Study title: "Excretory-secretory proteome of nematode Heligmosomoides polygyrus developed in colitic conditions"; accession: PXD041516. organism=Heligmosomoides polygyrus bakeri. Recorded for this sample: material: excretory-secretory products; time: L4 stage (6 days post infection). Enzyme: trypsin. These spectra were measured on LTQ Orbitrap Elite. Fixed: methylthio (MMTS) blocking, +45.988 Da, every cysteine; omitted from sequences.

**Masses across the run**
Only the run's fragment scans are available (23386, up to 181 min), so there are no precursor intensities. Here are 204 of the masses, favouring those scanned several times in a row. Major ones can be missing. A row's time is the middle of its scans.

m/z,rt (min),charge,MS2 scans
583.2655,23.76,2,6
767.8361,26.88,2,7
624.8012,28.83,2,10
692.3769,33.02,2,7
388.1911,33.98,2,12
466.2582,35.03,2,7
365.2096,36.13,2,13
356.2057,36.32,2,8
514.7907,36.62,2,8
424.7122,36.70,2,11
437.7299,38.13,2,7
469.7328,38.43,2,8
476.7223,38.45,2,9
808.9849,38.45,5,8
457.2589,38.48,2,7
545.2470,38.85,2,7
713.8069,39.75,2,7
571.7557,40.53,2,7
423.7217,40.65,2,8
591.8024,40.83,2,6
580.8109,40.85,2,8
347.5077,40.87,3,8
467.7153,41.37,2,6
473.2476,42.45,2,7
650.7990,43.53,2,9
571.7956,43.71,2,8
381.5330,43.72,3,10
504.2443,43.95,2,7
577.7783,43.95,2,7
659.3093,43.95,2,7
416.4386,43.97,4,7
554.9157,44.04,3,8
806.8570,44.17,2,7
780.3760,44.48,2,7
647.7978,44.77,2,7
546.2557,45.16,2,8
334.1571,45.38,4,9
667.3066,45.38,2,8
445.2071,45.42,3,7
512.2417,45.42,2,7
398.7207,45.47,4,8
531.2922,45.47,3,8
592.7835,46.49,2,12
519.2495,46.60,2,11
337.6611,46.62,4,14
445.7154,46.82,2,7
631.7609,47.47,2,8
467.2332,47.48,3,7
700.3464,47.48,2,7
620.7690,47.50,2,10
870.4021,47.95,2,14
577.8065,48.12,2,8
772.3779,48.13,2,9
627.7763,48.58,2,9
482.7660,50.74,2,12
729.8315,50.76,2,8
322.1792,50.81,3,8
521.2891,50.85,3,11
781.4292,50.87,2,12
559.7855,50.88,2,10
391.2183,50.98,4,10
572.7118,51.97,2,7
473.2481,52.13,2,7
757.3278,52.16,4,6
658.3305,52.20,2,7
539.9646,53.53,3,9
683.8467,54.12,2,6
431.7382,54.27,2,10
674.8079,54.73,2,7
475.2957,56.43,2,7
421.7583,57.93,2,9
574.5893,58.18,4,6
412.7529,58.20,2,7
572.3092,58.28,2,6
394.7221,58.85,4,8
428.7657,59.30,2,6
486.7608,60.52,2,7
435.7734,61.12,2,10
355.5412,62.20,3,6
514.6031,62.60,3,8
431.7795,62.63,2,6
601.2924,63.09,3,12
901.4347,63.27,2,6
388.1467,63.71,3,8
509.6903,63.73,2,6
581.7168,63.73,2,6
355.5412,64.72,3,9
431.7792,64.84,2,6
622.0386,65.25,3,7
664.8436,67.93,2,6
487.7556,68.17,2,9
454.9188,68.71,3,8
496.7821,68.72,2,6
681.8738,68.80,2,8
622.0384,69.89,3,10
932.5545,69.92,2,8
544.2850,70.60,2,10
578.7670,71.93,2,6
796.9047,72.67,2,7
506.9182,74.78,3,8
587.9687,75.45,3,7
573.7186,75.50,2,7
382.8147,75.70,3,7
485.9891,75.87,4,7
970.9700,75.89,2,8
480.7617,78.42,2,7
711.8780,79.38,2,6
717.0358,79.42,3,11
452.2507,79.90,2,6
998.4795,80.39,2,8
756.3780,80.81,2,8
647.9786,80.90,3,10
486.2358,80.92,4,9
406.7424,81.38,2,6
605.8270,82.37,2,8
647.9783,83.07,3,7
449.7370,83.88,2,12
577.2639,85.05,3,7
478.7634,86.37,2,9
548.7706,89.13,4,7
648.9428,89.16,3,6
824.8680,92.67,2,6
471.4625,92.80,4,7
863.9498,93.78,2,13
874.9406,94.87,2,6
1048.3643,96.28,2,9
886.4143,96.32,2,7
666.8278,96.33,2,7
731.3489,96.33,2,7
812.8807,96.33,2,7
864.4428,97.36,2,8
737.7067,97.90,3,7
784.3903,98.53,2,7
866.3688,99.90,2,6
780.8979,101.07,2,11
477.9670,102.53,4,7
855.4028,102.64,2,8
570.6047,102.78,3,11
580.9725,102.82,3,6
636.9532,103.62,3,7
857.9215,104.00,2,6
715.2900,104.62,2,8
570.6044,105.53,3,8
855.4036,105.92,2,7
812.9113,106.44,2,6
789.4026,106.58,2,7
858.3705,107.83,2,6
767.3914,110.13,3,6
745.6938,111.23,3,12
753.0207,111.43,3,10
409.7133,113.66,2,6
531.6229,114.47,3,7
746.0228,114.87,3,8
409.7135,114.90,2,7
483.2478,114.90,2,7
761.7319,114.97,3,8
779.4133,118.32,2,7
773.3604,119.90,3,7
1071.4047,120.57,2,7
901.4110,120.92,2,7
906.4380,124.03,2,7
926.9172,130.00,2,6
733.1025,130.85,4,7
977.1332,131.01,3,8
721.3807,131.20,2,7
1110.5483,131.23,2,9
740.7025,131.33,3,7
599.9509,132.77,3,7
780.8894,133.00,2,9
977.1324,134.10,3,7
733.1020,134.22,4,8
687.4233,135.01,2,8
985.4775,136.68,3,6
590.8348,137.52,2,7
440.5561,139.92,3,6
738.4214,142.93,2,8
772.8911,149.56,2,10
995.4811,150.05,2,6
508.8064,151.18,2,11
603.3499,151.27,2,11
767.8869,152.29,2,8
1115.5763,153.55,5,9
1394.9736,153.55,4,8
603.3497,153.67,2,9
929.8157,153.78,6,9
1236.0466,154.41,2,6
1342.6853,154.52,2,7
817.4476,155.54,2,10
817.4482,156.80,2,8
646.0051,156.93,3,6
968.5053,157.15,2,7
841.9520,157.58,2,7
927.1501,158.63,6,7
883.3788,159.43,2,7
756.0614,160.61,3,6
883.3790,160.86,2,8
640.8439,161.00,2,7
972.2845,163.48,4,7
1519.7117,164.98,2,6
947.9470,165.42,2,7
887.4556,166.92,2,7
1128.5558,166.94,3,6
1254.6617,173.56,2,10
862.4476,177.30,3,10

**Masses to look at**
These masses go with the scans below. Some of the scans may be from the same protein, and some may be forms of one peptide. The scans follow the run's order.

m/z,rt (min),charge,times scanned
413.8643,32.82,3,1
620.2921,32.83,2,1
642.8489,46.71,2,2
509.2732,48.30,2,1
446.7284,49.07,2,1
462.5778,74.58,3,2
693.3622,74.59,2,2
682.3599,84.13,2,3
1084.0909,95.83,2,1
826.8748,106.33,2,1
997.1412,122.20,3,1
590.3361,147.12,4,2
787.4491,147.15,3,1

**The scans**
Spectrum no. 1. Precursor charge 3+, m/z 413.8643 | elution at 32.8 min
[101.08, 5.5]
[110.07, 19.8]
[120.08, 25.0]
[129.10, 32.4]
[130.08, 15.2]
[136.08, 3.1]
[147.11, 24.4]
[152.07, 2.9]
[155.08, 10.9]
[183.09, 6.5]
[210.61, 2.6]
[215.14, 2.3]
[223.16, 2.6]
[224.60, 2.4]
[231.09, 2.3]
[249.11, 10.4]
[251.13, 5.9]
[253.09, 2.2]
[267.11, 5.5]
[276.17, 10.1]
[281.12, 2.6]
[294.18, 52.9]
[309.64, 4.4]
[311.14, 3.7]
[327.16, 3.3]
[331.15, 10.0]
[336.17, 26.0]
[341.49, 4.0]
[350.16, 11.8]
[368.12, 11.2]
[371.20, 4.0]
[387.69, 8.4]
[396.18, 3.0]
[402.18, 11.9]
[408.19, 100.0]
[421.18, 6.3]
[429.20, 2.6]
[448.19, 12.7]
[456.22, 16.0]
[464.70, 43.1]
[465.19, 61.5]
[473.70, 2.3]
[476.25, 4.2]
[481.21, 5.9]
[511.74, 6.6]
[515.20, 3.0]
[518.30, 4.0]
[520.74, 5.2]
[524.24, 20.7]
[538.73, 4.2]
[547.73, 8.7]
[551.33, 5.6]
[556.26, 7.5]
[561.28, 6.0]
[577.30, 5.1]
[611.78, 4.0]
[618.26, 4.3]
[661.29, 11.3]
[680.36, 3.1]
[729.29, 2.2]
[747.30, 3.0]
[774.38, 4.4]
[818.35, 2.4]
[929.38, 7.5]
Top hit: QAEHLHDDFK
Reliability: near certain, 99%
Lower-ranked matches: none in contention
Explained peaks:
147.11: y(1)
294.18: y(2)
524.24: y(4)
661.29: y(5)
331.15: y(5)^2
774.38: y(6)
387.69: y(6)^2
456.22: y(7)^2
520.74: y(8)^2
556.26: y(9)^2
473.70: b(8)^2
511.74: y(8)-H2O^2
311.14: b(3)-H2O
448.19: b(4)-H2O
224.60: b(4)-H2O^2
561.28: b(5)-H2O
350.16: b(6)-NH3^2
929.38: b(8)-NH3
464.70: b(8)-H2O^2
465.19: b(8)-NH3^2
538.73: b(9)-NH3^2
408.19: precursor-NH3^3
253.09: int. HD
368.12: int. HDD
481.21: int. LHDD
110.07: imm. H
120.08: imm. F

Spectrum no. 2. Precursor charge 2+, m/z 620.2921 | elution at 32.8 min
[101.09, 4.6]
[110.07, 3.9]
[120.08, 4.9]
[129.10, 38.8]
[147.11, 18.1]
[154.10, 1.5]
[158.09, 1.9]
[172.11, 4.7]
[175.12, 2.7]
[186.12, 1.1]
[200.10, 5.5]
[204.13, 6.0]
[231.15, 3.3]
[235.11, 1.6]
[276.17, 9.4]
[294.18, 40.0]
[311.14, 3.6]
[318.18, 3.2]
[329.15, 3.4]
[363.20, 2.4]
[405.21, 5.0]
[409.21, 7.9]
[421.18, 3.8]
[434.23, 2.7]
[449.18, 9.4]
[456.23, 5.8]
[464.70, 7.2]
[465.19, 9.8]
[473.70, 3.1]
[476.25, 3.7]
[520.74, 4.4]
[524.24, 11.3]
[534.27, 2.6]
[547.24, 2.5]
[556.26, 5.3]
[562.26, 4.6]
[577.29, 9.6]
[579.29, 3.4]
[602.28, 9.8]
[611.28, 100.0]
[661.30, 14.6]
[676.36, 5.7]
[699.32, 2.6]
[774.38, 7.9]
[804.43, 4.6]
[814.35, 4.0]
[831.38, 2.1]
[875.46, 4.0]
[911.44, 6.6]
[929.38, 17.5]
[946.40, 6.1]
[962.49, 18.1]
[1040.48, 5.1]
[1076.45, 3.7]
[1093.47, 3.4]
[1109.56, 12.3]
The same neutral mass as scan 1, in a different charge state and at about the same time. Shared peaks include that scan's y(1), y(2), y(4), y(5), y(6), y(7)^2, y(8)^2 and y(9)^2.
Top hit: QAEHLHDDFK
Reliability: near certain, 99%
Lower-ranked matches: none in contention
Explained peaks:
147.11: y(1)
294.18: y(2)
409.21: y(3)
524.24: y(4)
661.30: y(5)
774.38: y(6)
911.44: y(7)
456.23: y(7)^2
1040.48: y(8)
520.74: y(8)^2
556.26: y(9)^2
200.10: b(2)
329.15: b(3)
579.29: b(5)
831.38: b(7)
946.40: b(8)
473.70: b(8)^2
1093.47: b(9)
547.24: b(9)^2
129.10: y(1)-H2O
276.17: y(2)-H2O
311.14: b(3)-H2O
449.18: b(4)-NH3
562.26: b(5)-NH3
699.32: b(6)-NH3
814.35: b(7)-NH3
929.38: b(8)-NH3
464.70: b(8)-H2O^2
465.19: b(8)-NH3^2
1076.45: b(9)-NH3
172.11: a(2)
611.28: precursor-H2O^2
110.07: imm. H
120.08: imm. F

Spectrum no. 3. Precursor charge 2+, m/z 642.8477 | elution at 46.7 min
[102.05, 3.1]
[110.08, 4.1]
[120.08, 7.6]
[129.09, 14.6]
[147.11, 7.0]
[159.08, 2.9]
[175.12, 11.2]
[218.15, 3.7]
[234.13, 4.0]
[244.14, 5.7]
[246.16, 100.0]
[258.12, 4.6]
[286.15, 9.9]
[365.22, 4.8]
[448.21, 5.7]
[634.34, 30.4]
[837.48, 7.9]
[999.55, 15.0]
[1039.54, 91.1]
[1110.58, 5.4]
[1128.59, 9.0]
Top hit: REPLIVESDAR
Reliability: near certain, 99%
Lower-ranked matches: none in contention
Explained peaks:
175.12: y(1)
246.16: y(2)
448.21: y(4)
999.55: y(9)
1128.59: y(10)
286.15: b(2)
837.48: b(7)
1039.54: b(9)
1110.58: b(10)
634.34: precursor-NH3^2
102.05: imm. E

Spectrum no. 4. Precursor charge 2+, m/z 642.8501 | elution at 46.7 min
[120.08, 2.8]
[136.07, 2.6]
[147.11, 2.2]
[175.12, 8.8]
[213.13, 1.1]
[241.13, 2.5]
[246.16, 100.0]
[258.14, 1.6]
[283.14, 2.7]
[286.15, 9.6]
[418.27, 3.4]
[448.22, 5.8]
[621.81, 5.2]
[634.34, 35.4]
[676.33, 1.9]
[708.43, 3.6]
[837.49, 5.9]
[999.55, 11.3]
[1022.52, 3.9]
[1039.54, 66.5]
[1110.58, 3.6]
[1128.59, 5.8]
Same precursor as scan 3 and at about the same time. Recurring here: that scan's b(7), b(9), b(10), y(1), y(2), y(4), y(9) and y(10).
Top hit: REPLIVESDAR
Reliability: near certain, 99%
Lower-ranked matches: none in contention
Explained peaks:
175.12: y(1)
246.16: y(2)
448.22: y(4)
676.33: y(6)
999.55: y(9)
1128.59: y(10)
286.15: b(2)
837.49: b(7)
1039.54: b(9)
1110.58: b(10)
1022.52: b(9)-NH3
634.34: precursor-NH3^2

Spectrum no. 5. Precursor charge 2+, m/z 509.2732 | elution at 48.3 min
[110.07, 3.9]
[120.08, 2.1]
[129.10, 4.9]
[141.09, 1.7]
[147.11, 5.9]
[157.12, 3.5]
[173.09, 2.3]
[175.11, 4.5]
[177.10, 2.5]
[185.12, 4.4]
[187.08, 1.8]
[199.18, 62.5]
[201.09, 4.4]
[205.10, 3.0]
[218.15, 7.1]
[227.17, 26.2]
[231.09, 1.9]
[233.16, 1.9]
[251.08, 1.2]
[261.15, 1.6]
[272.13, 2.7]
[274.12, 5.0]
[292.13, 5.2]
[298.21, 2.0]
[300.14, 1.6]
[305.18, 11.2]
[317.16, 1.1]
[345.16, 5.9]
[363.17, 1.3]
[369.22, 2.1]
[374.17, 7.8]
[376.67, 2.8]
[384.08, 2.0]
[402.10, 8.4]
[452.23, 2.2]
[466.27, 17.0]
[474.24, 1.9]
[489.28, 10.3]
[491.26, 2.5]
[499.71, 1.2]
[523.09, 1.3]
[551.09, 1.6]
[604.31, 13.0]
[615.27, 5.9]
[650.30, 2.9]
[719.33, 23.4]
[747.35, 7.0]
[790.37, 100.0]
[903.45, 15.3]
Top hit: LLADDSNIR picked at isotope +1
Reliability: near certain, 99%
Lower-ranked matches: none in contention
Explained peaks:
489.28: y(4)
604.31: y(5)
719.33: y(6)
790.37: y(7)
903.45: y(8)
452.23: y(8)^2
227.17: b(2)
298.21: b(3)
199.18: a(2)

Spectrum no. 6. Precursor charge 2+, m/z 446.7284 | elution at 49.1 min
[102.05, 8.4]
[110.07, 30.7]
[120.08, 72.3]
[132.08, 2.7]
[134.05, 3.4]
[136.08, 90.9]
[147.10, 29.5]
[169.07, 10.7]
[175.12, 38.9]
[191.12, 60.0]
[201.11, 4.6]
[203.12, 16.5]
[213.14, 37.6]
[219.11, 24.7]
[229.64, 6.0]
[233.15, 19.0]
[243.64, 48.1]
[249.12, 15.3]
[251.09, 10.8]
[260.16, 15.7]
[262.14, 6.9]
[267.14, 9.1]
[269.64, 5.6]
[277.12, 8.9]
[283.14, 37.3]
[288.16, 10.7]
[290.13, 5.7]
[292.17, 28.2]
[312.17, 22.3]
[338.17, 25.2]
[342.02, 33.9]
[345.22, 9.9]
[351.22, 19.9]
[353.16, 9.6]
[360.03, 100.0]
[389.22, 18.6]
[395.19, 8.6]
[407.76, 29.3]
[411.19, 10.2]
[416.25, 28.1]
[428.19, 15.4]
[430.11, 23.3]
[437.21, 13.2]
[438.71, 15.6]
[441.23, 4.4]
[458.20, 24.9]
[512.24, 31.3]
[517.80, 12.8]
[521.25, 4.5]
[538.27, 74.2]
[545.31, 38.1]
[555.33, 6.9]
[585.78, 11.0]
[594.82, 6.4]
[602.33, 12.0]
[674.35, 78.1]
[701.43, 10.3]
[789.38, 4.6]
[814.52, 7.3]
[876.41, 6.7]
Top hit: AFEEAIGR
Reliability: near certain, 99%
Lower-ranked matches: none in contention
Explained peaks:
175.12: y(1)
345.22: y(3)
416.25: y(4)
545.31: y(5)
674.35: y(6)
219.11: b(2)
191.12: a(2)
102.05: imm. E
120.08: imm. F

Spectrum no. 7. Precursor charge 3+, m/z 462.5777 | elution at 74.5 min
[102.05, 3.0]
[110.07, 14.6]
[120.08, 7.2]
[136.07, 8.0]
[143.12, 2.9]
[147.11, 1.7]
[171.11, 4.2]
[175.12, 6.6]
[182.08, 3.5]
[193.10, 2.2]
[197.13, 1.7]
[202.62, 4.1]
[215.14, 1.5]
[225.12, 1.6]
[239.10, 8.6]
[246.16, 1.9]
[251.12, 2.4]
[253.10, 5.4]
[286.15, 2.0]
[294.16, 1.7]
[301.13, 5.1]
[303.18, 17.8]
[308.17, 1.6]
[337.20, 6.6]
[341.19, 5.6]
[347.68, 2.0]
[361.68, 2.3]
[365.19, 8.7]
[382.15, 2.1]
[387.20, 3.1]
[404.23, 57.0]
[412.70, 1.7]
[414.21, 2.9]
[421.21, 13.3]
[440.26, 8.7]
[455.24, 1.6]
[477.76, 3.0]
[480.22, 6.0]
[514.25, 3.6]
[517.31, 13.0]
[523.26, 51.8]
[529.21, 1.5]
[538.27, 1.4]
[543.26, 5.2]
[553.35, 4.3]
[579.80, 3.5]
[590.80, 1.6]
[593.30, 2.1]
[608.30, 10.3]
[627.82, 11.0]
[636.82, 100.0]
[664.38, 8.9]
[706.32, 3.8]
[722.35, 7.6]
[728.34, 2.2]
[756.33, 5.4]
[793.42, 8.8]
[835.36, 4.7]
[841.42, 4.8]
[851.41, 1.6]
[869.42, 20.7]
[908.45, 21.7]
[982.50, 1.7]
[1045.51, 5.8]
Top hit: IGGIHDEFITGAR
Reliability: near certain, 99%
Lower-ranked matches: none in contention
Explained peaks:
175.12: y(1)
246.16: y(2)
303.18: y(3)
404.23: y(4)
202.62: y(4)^2
517.31: y(5)
664.38: y(6)
793.42: y(7)
908.45: y(8)
1045.51: y(9)
523.26: y(9)^2
579.80: y(10)^2
608.30: y(11)^2
636.82: y(12)^2
171.11: b(2)
593.30: b(6)
722.35: b(7)
361.68: b(7)^2
869.42: b(8)
982.50: b(9)
286.15: y(3)-NH3
387.20: y(4)-NH3
514.25: y(9)-H2O^2
627.82: y(12)-H2O^2
851.41: b(8)-H2O
143.12: a(2)
841.42: a(8)
197.13: int. IT-H2O
215.14: int. IT
308.17: int. GIH
365.19: int. GGIH
102.05: imm. E
110.07: imm. H
120.08: imm. F

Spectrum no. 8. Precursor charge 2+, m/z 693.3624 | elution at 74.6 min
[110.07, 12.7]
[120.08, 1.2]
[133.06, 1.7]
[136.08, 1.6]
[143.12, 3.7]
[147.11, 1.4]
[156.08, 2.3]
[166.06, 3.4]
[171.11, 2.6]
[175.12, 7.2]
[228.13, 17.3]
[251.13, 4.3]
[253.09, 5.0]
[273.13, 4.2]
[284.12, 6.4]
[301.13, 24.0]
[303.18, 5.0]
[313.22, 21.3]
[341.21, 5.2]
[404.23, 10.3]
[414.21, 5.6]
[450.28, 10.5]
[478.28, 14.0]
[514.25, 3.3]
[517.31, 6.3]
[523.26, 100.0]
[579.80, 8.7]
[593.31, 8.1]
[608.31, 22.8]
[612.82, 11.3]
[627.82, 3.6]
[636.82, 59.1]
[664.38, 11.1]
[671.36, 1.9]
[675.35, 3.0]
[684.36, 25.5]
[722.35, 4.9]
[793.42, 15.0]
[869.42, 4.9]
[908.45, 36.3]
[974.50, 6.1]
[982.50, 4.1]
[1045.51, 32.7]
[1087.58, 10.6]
Same neutral mass as scan 7, in a different charge state and at about the same time. The peaks in common include scan 7's y(6), y(7), y(8), y(9), y(9)^2, y(10)^2, y(11)^2 and y(12)^2.
Top hit: IGGIHDEFITGAR
Reliability: near certain, 99%
Lower-ranked matches: none in contention
Explained peaks:
175.12: y(1)
303.18: y(3)
404.23: y(4)
517.31: y(5)
664.38: y(6)
793.42: y(7)
908.45: y(8)
1045.51: y(9)
523.26: y(9)^2
579.80: y(10)^2
608.31: y(11)^2
636.82: y(12)^2
171.11: b(2)
228.13: b(3)
478.28: b(5)
593.31: b(6)
722.35: b(7)
869.42: b(8)
982.50: b(9)
514.25: y(9)-H2O^2
627.82: y(12)-H2O^2
143.12: a(2)
450.28: a(5)
684.36: precursor-H2O^2
253.09: int. HD
110.07: imm. H
120.08: imm. F

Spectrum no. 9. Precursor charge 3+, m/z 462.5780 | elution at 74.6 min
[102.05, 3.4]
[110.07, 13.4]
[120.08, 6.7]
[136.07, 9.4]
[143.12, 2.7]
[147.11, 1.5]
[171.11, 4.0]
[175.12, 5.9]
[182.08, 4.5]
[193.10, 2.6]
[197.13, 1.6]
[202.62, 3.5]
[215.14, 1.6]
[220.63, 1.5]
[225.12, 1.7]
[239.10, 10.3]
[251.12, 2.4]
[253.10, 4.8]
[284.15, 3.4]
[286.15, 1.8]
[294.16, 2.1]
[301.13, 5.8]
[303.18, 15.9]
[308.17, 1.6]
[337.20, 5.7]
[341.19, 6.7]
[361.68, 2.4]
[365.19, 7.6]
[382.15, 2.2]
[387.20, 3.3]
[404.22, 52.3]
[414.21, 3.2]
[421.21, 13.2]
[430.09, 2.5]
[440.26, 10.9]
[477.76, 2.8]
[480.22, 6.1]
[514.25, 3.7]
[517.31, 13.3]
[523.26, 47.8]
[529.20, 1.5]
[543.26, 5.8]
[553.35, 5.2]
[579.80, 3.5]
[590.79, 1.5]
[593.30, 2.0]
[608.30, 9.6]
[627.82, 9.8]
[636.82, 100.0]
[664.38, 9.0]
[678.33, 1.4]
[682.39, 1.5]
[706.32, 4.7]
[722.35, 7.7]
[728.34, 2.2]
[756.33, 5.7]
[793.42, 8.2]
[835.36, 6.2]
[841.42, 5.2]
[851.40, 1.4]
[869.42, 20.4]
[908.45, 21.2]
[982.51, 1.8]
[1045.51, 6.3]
Same precursor as scan 7 and at about the same time. Recurring here: scan 7's y(5), y(6), y(7), y(8), y(9), y(9)^2, y(10)^2 and y(12)^2.
Top hit: IGGIHDEFITGAR
Reliability: near certain, 99%
Lower-ranked matches: none in contention
Explained peaks:
175.12: y(1)
303.18: y(3)
404.22: y(4)
202.62: y(4)^2
517.31: y(5)
664.38: y(6)
793.42: y(7)
908.45: y(8)
1045.51: y(9)
523.26: y(9)^2
579.80: y(10)^2
636.82: y(12)^2
171.11: b(2)
722.35: b(7)
361.68: b(7)^2
869.42: b(8)
982.51: b(9)
286.15: y(3)-NH3
387.20: y(4)-NH3
514.25: y(9)-H2O^2
627.82: y(12)-H2O^2
851.40: b(8)-H2O
143.12: a(2)
841.42: a(8)
197.13: int. IT-H2O
215.14: int. IT
308.17: int. GIH
365.19: int. GGIH
529.20: int. HDEF
102.05: imm. E
110.07: imm. H
120.08: imm. F

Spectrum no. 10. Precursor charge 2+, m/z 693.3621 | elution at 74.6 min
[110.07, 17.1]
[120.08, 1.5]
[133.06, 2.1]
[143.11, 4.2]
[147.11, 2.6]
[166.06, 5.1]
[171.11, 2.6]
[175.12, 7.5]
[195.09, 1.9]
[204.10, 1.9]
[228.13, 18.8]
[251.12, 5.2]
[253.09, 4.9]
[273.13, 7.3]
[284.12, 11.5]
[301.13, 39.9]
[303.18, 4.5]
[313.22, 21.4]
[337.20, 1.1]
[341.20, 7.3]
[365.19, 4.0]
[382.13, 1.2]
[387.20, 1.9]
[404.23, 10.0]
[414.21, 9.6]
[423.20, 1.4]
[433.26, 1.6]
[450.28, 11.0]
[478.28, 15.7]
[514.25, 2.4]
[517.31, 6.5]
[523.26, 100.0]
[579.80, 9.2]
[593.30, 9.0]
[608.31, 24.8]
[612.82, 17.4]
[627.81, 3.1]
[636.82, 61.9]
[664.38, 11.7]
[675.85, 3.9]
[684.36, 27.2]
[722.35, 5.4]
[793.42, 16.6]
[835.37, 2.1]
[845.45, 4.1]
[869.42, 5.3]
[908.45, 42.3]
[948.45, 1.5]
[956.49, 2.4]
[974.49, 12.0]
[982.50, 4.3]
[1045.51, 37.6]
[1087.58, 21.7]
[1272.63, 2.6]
Same precursor as scan 8 and at about the same time. Shared peaks include scan 8's y(6), y(7), y(8), y(9), y(9)^2, y(10)^2, y(11)^2 and y(12)^2.
Top hit: IGGIHDEFITGAR
Reliability: near certain, 99%
Lower-ranked matches: none in contention
Explained peaks:
175.12: y(1)
404.23: y(4)
517.31: y(5)
664.38: y(6)
793.42: y(7)
908.45: y(8)
1045.51: y(9)
523.26: y(9)^2
579.80: y(10)^2
608.31: y(11)^2
1272.63: y(12)
636.82: y(12)^2
171.11: b(2)
228.13: b(3)
478.28: b(5)
593.30: b(6)
722.35: b(7)
869.42: b(8)
982.50: b(9)
387.20: y(4)-NH3
514.25: y(9)-H2O^2
627.81: y(12)-H2O^2
450.28: a(5)
684.36: precursor-H2O^2
253.09: int. HD
365.19: int. GGIH
382.13: int. HDE
423.20: int. GIHD
110.07: imm. H
120.08: imm. F

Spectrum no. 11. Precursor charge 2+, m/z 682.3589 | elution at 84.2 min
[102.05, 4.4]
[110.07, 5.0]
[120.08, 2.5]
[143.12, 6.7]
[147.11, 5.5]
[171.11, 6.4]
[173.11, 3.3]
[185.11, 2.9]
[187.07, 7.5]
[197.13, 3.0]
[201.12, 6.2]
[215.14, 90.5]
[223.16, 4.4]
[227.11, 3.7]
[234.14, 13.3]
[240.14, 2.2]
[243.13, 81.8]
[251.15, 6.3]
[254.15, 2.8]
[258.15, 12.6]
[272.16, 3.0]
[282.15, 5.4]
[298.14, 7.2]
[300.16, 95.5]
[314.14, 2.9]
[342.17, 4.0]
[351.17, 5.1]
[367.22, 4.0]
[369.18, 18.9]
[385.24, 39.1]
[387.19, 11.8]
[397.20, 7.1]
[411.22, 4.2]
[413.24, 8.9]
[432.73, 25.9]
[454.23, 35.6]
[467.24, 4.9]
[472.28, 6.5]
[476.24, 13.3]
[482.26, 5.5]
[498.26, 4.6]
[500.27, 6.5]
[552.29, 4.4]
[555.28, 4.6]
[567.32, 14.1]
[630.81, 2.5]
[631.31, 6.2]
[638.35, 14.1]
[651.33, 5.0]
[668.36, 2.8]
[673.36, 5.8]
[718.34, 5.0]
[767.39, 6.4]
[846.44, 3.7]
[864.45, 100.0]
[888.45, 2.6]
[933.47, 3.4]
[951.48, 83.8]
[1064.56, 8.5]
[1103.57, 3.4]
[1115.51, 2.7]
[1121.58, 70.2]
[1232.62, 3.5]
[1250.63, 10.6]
Top hit: LEGLSPEAIGYSK
Reliability: near certain, 99%
Lower-ranked matches: none in contention
Explained peaks:
234.14: y(2)
454.23: y(4)
567.32: y(5)
638.35: y(6)
767.39: y(7)
864.45: y(8)
432.73: y(8)^2
951.48: y(9)
476.24: y(9)^2
1064.56: y(10)
1121.58: y(11)
1250.63: y(12)
243.13: b(2)
300.16: b(3)
413.24: b(4)
500.27: b(5)
846.44: y(8)-H2O
933.47: y(9)-H2O
467.24: y(9)-H2O^2
1103.57: y(11)-H2O
552.29: y(11)-H2O^2
1232.62: y(12)-H2O
282.15: b(3)-H2O
482.26: b(5)-H2O
215.14: a(2)
272.16: a(3)
472.28: a(5)
673.36: precursor-H2O^2
187.07: int. EG
201.12: int. LS
240.14: int. GLS-H2O
258.15: int. GLS
298.14: int. PEA
387.19: int. EGLS
411.22: int. PEAI
631.31: int. PEAIGY
102.05: imm. E

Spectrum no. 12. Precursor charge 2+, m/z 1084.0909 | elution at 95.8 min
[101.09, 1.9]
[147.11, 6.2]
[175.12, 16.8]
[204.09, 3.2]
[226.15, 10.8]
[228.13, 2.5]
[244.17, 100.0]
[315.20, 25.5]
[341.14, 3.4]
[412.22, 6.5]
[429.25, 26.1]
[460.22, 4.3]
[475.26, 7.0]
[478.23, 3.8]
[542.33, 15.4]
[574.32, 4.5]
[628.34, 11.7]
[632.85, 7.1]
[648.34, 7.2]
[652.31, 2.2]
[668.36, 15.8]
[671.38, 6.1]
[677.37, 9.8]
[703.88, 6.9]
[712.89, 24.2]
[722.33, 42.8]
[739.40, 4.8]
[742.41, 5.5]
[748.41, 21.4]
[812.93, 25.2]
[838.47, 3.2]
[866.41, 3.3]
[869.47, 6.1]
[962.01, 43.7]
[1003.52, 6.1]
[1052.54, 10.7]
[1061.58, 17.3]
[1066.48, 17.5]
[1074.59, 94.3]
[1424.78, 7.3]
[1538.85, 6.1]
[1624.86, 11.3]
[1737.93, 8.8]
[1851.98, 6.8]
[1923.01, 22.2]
Top hit: ETQLRPILETTAAAEINAPK picked at isotope +1
Reliability: near certain, 99%
Lower-ranked matches: none in contention
Explained peaks:
147.11: y(1)
244.17: y(2)
315.20: y(3)
429.25: y(4)
542.33: y(5)
671.38: y(6)
742.41: y(7)
1538.85: y(15)
628.34: b(5)
838.47: b(7)
677.37: b(12)^2
1424.78: b(13)
712.89: b(13)^2
748.41: b(14)^2
1624.86: b(15)
812.93: b(15)^2
1737.93: b(16)
869.47: b(16)^2
1851.98: b(17)
1923.01: b(18)
962.01: b(18)^2
226.15: y(2)-H2O
412.22: y(4)-NH3
341.14: b(3)-H2O
632.85: b(11)-H2O^2
668.36: b(12)-H2O^2
703.88: b(13)-H2O^2
739.40: b(14)-H2O^2
1074.59: precursor-H2O^2
228.13: int. IN

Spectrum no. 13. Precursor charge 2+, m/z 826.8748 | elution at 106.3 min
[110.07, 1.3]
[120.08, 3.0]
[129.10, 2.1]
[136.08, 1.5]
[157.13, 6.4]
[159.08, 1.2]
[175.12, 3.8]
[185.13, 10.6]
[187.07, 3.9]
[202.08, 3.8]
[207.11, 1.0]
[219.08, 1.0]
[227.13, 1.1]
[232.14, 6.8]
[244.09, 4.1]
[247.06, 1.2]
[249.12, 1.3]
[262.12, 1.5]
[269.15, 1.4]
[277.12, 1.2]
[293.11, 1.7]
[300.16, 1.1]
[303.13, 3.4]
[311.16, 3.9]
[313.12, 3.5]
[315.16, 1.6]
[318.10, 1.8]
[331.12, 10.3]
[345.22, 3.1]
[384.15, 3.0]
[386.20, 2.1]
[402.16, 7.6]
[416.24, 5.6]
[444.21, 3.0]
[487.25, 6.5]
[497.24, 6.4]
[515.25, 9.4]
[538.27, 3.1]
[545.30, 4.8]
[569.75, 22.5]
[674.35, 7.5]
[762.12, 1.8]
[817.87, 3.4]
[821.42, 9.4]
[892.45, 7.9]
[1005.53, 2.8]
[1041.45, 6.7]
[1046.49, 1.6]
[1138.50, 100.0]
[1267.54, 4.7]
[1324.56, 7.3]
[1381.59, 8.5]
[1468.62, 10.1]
Against scan 6, this peptide measures about 760.29 Da heavier. Shared peaks include scan 6's y(3), y(5) and y(6).
Top hit: LASGGEPCAFEEAIGR
Reliability: near certain, 99%
Lower-ranked matches: none in contention
Explained peaks:
232.14: y(2)
345.22: y(3)
545.30: y(5)
674.35: y(6)
821.42: y(7)
892.45: y(8)
1041.45: y(9)
1138.50: y(10)
569.75: y(10)^2
1267.54: y(11)
1324.56: y(12)
1381.59: y(13)
1468.62: y(14)
185.13: b(2)
386.20: b(5)
515.25: b(6)
497.24: b(6)-H2O
157.13: a(2)
487.25: a(6)
817.87: precursor-H2O^2
159.08: int. AS
187.07: int. GE
202.08: int. SGG
244.09: int. GGE
247.06: int. PC
249.12: int. FE-CO
277.12: int. FE
331.12: int. SGGE
120.08: imm. F

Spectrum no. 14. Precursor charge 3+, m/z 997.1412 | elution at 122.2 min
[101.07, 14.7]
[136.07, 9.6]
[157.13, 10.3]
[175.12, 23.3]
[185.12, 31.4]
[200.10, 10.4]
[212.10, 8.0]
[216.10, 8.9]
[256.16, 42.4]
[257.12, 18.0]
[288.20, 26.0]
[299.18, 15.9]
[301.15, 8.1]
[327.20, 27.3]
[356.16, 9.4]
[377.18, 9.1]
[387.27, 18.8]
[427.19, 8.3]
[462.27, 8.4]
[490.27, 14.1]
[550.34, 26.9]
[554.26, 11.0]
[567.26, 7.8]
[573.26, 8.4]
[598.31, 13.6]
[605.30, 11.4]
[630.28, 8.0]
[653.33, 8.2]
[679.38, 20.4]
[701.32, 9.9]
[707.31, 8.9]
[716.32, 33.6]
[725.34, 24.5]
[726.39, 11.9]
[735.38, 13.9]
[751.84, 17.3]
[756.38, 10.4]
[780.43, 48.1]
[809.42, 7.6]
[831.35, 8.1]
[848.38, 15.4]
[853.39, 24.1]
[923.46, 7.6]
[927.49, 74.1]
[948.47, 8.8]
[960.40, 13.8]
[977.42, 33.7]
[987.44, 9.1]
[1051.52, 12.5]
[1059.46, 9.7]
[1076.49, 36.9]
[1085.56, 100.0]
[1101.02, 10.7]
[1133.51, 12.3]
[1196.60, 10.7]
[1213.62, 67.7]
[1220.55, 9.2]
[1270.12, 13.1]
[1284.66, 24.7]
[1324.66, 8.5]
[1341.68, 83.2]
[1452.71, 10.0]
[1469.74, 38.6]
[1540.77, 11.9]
Top hit: IAAAYDNEEVGSQTAQGAQSAFTEYVLR
Reliability: near certain, 99%
Lower-ranked matches: none in contention
Explained peaks:
175.12: y(1)
288.20: y(2)
387.27: y(3)
550.34: y(4)
679.38: y(5)
780.43: y(6)
927.49: y(7)
1085.56: y(9)
1213.62: y(10)
1284.66: y(11)
1341.68: y(12)
1469.74: y(13)
735.38: y(13)^2
1540.77: y(14)
256.16: b(3)
327.20: b(4)
490.27: b(5)
605.30: b(6)
848.38: b(8)
977.42: b(9)
1076.49: b(10)
1133.51: b(11)
1220.55: b(12)
1196.60: y(10)-NH3
598.31: y(10)-H2O^2
1324.66: y(12)-NH3
1452.71: y(13)-NH3
948.47: y(18)-H2O^2
701.32: b(7)-H2O
831.35: b(8)-NH3
960.40: b(9)-NH3
1059.46: b(10)-NH3
462.27: a(5)
200.10: int. AQ
216.10: int. SQ
257.12: int. AQG
301.15: int. QTA
377.18: int. AAAY
101.07: imm. Q
136.07: imm. Y

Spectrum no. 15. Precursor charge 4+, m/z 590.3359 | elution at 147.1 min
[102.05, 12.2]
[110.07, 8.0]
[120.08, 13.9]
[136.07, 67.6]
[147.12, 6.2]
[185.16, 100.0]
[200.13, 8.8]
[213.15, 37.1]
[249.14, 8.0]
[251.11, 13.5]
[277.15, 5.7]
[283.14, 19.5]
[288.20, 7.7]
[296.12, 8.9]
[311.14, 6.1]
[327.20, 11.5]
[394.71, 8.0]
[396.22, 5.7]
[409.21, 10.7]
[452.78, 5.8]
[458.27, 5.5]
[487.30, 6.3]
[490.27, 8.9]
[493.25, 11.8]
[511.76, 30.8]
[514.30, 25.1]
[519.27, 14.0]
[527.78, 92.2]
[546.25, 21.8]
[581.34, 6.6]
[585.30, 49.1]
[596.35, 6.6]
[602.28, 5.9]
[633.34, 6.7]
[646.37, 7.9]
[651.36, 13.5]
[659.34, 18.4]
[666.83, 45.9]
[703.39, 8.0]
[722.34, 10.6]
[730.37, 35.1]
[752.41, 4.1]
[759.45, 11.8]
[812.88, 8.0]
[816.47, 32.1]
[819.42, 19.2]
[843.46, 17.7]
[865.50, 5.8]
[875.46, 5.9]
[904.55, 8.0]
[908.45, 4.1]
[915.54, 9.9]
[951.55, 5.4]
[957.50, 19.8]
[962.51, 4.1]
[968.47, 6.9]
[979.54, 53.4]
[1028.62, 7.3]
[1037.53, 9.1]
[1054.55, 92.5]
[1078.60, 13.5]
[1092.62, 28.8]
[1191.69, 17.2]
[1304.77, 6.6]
Top hit: LVNIQHPILYIPNLAIHLCK
Reliability: near certain, 99%
Lower-ranked matches: none in contention
Explained peaks:
546.25: y(4)
659.34: y(5)
730.37: y(6)
843.46: y(7)
957.50: y(8)
1054.55: y(9)
527.78: y(9)^2
327.20: b(3)
915.54: b(8)
1028.62: b(9)
1191.69: b(10)
596.35: b(10)^2
1304.77: b(11)
1037.53: y(9)-NH3
519.27: y(9)-NH3^2
185.16: a(2)
277.15: int. LY
396.22: int. PNLA
493.25: int. NIQH
646.37: int. PNLAIH
110.07: imm. H
136.07: imm. Y

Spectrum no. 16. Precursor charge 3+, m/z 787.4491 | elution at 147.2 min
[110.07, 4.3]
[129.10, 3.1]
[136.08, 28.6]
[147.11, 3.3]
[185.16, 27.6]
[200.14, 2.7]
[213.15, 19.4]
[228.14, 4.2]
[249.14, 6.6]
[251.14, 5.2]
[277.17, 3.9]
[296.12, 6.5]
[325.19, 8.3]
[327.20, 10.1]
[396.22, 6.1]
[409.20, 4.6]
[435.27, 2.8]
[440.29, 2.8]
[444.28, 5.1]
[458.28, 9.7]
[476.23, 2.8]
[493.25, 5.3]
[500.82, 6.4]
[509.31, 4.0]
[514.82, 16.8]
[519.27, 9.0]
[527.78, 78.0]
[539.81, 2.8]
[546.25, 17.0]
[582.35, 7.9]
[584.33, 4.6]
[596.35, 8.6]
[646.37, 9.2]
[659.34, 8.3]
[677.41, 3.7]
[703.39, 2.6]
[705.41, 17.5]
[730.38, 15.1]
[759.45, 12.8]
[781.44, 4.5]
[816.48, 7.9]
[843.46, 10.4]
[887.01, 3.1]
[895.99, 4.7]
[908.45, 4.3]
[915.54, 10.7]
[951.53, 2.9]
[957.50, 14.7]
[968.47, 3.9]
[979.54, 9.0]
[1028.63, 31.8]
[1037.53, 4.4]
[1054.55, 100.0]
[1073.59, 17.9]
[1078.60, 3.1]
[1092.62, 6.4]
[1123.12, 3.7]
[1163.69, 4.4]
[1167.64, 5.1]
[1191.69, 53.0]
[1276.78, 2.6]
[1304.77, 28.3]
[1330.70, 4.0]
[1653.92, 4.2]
Top hit: LVNIQHPILYIPNLAIHLCK picked at isotope +2
Reliability: near certain, 99%
Lower-ranked matches: none in contention
Explained peaks:
147.11: y(1)
409.20: y(3)
546.25: y(4)
659.34: y(5)
730.38: y(6)
843.46: y(7)
957.50: y(8)
1054.55: y(9)
527.78: y(9)^2
1167.64: y(10)
584.33: y(10)^2
1330.70: y(11)
1653.92: y(14)
895.99: y(15)^2
1073.59: y(18)^2
1123.12: y(19)^2
327.20: b(3)
440.29: b(4)
705.41: b(6)
915.54: b(8)
458.28: b(8)^2
1028.63: b(9)
514.82: b(9)^2
1191.69: b(10)
596.35: b(10)^2
1304.77: b(11)
129.10: y(1)-H2O
1037.53: y(9)-NH3
519.27: y(9)-NH3^2
185.16: a(2)
677.41: a(6)
1163.69: a(10)
1276.78: a(11)
325.19: int. IPN
396.22: int. PNLA
435.27: int. LAIH
493.25: int. NIQH
509.31: int. PNLAI
646.37: int. PNLAIH
110.07: imm. H
136.08: imm. Y

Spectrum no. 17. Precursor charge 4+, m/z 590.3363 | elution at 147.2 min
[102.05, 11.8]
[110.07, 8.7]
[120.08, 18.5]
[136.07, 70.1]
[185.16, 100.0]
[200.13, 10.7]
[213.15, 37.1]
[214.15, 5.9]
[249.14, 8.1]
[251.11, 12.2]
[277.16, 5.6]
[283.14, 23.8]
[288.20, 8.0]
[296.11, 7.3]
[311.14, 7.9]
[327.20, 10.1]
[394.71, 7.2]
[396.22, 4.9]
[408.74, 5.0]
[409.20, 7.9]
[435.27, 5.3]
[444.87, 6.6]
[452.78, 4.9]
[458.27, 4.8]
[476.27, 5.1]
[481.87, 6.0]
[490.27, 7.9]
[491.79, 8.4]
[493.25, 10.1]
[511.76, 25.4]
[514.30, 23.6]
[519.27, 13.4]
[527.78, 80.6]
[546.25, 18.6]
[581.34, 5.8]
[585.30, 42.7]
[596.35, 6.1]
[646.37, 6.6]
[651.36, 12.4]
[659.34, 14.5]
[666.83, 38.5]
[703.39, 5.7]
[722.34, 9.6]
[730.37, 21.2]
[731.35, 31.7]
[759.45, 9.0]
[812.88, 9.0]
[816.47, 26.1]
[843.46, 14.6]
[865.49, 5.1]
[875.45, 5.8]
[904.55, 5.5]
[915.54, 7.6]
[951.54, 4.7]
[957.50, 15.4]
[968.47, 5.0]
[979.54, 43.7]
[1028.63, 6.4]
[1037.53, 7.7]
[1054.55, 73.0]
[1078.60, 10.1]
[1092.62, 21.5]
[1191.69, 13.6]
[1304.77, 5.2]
The same precursor as scan 15 and at about the same time. Recurring here: that scan's b(11), y(4), y(5), y(6), y(7), y(8), y(9) and y(9)^2.
Top hit: LVNIQHPILYIPNLAIHLCK
Reliability: near certain, 99%
Lower-ranked matches: none in contention
Explained peaks:
296.11: y(2)
546.25: y(4)
659.34: y(5)
730.37: y(6)
843.46: y(7)
957.50: y(8)
1054.55: y(9)
527.78: y(9)^2
327.20: b(3)
915.54: b(8)
458.27: b(8)^2
1028.63: b(9)
1191.69: b(10)
596.35: b(10)^2
1304.77: b(11)
1037.53: y(9)-NH3
519.27: y(9)-NH3^2
185.16: a(2)
396.22: int. PNLA
435.27: int. LAIH
493.25: int. NIQH
646.37: int. PNLAIH
110.07: imm. H
136.07: imm. Y

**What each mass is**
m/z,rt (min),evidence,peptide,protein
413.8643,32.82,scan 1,QAEHLHDDFK,Uncharacterized protein (A0A183FRK5)
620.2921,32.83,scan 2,QAEHLHDDFK,Uncharacterized protein (A0A183FRK5)
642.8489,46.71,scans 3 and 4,REPLIVESDAR,Aspartyl aminopeptidase (A0A3P8D9G3)
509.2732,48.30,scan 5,LLADDSNIR picked at isotope +1,Aspartyl aminopeptidase (A0A3P8D9G3)
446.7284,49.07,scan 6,AFEEAIGR,Aspartyl aminopeptidase (A0A3P8D9G3)
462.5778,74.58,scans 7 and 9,IGGIHDEFITGAR,Aspartyl aminopeptidase (A0A3P8D9G3)
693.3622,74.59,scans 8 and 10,IGGIHDEFITGAR,Aspartyl aminopeptidase (A0A3P8D9G3)
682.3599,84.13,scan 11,LEGLSPEAIGYSK,Uncharacterized protein (A0A183FRK5)
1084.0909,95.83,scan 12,ETQLRPILETTAAAEINAPK picked at isotope +1,Aspartyl aminopeptidase (A0A3P8D9G3)
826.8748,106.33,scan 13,LASGGEPCAFEEAIGR,Aspartyl aminopeptidase (A0A3P8D9G3)
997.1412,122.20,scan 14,IAAAYDNEEVGSQTAQGAQSAFTEYVLR,Aspartyl aminopeptidase (A0A3P8D9G3)
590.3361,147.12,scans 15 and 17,LVNIQHPILYIPNLAIHLCK,Aspartyl aminopeptidase (A0A3P8D9G3)
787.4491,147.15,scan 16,LVNIQHPILYIPNLAIHLCK picked at isotope +2,Aspartyl aminopeptidase (A0A3P8D9G3)

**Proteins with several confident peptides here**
- Scans 1, 2 and 11: 2 peptides of Uncharacterized protein (HPBE_LOCUS10477, A0A183FRK5). These scans cover residues 186-198 and 221-230 of its 249 residues.
- Scans 3, 4, 5, 6, 7, 8, 9, 10, 12, 13, 14, 15, 16 and 17: 8 peptides of Aspartyl aminopeptidase (HPBE_LOCUS21784, A0A3P8D9G3). These scans cover residues 106-125, 135-165, 217-229, 252-288 and 290-305 of its 412 residues.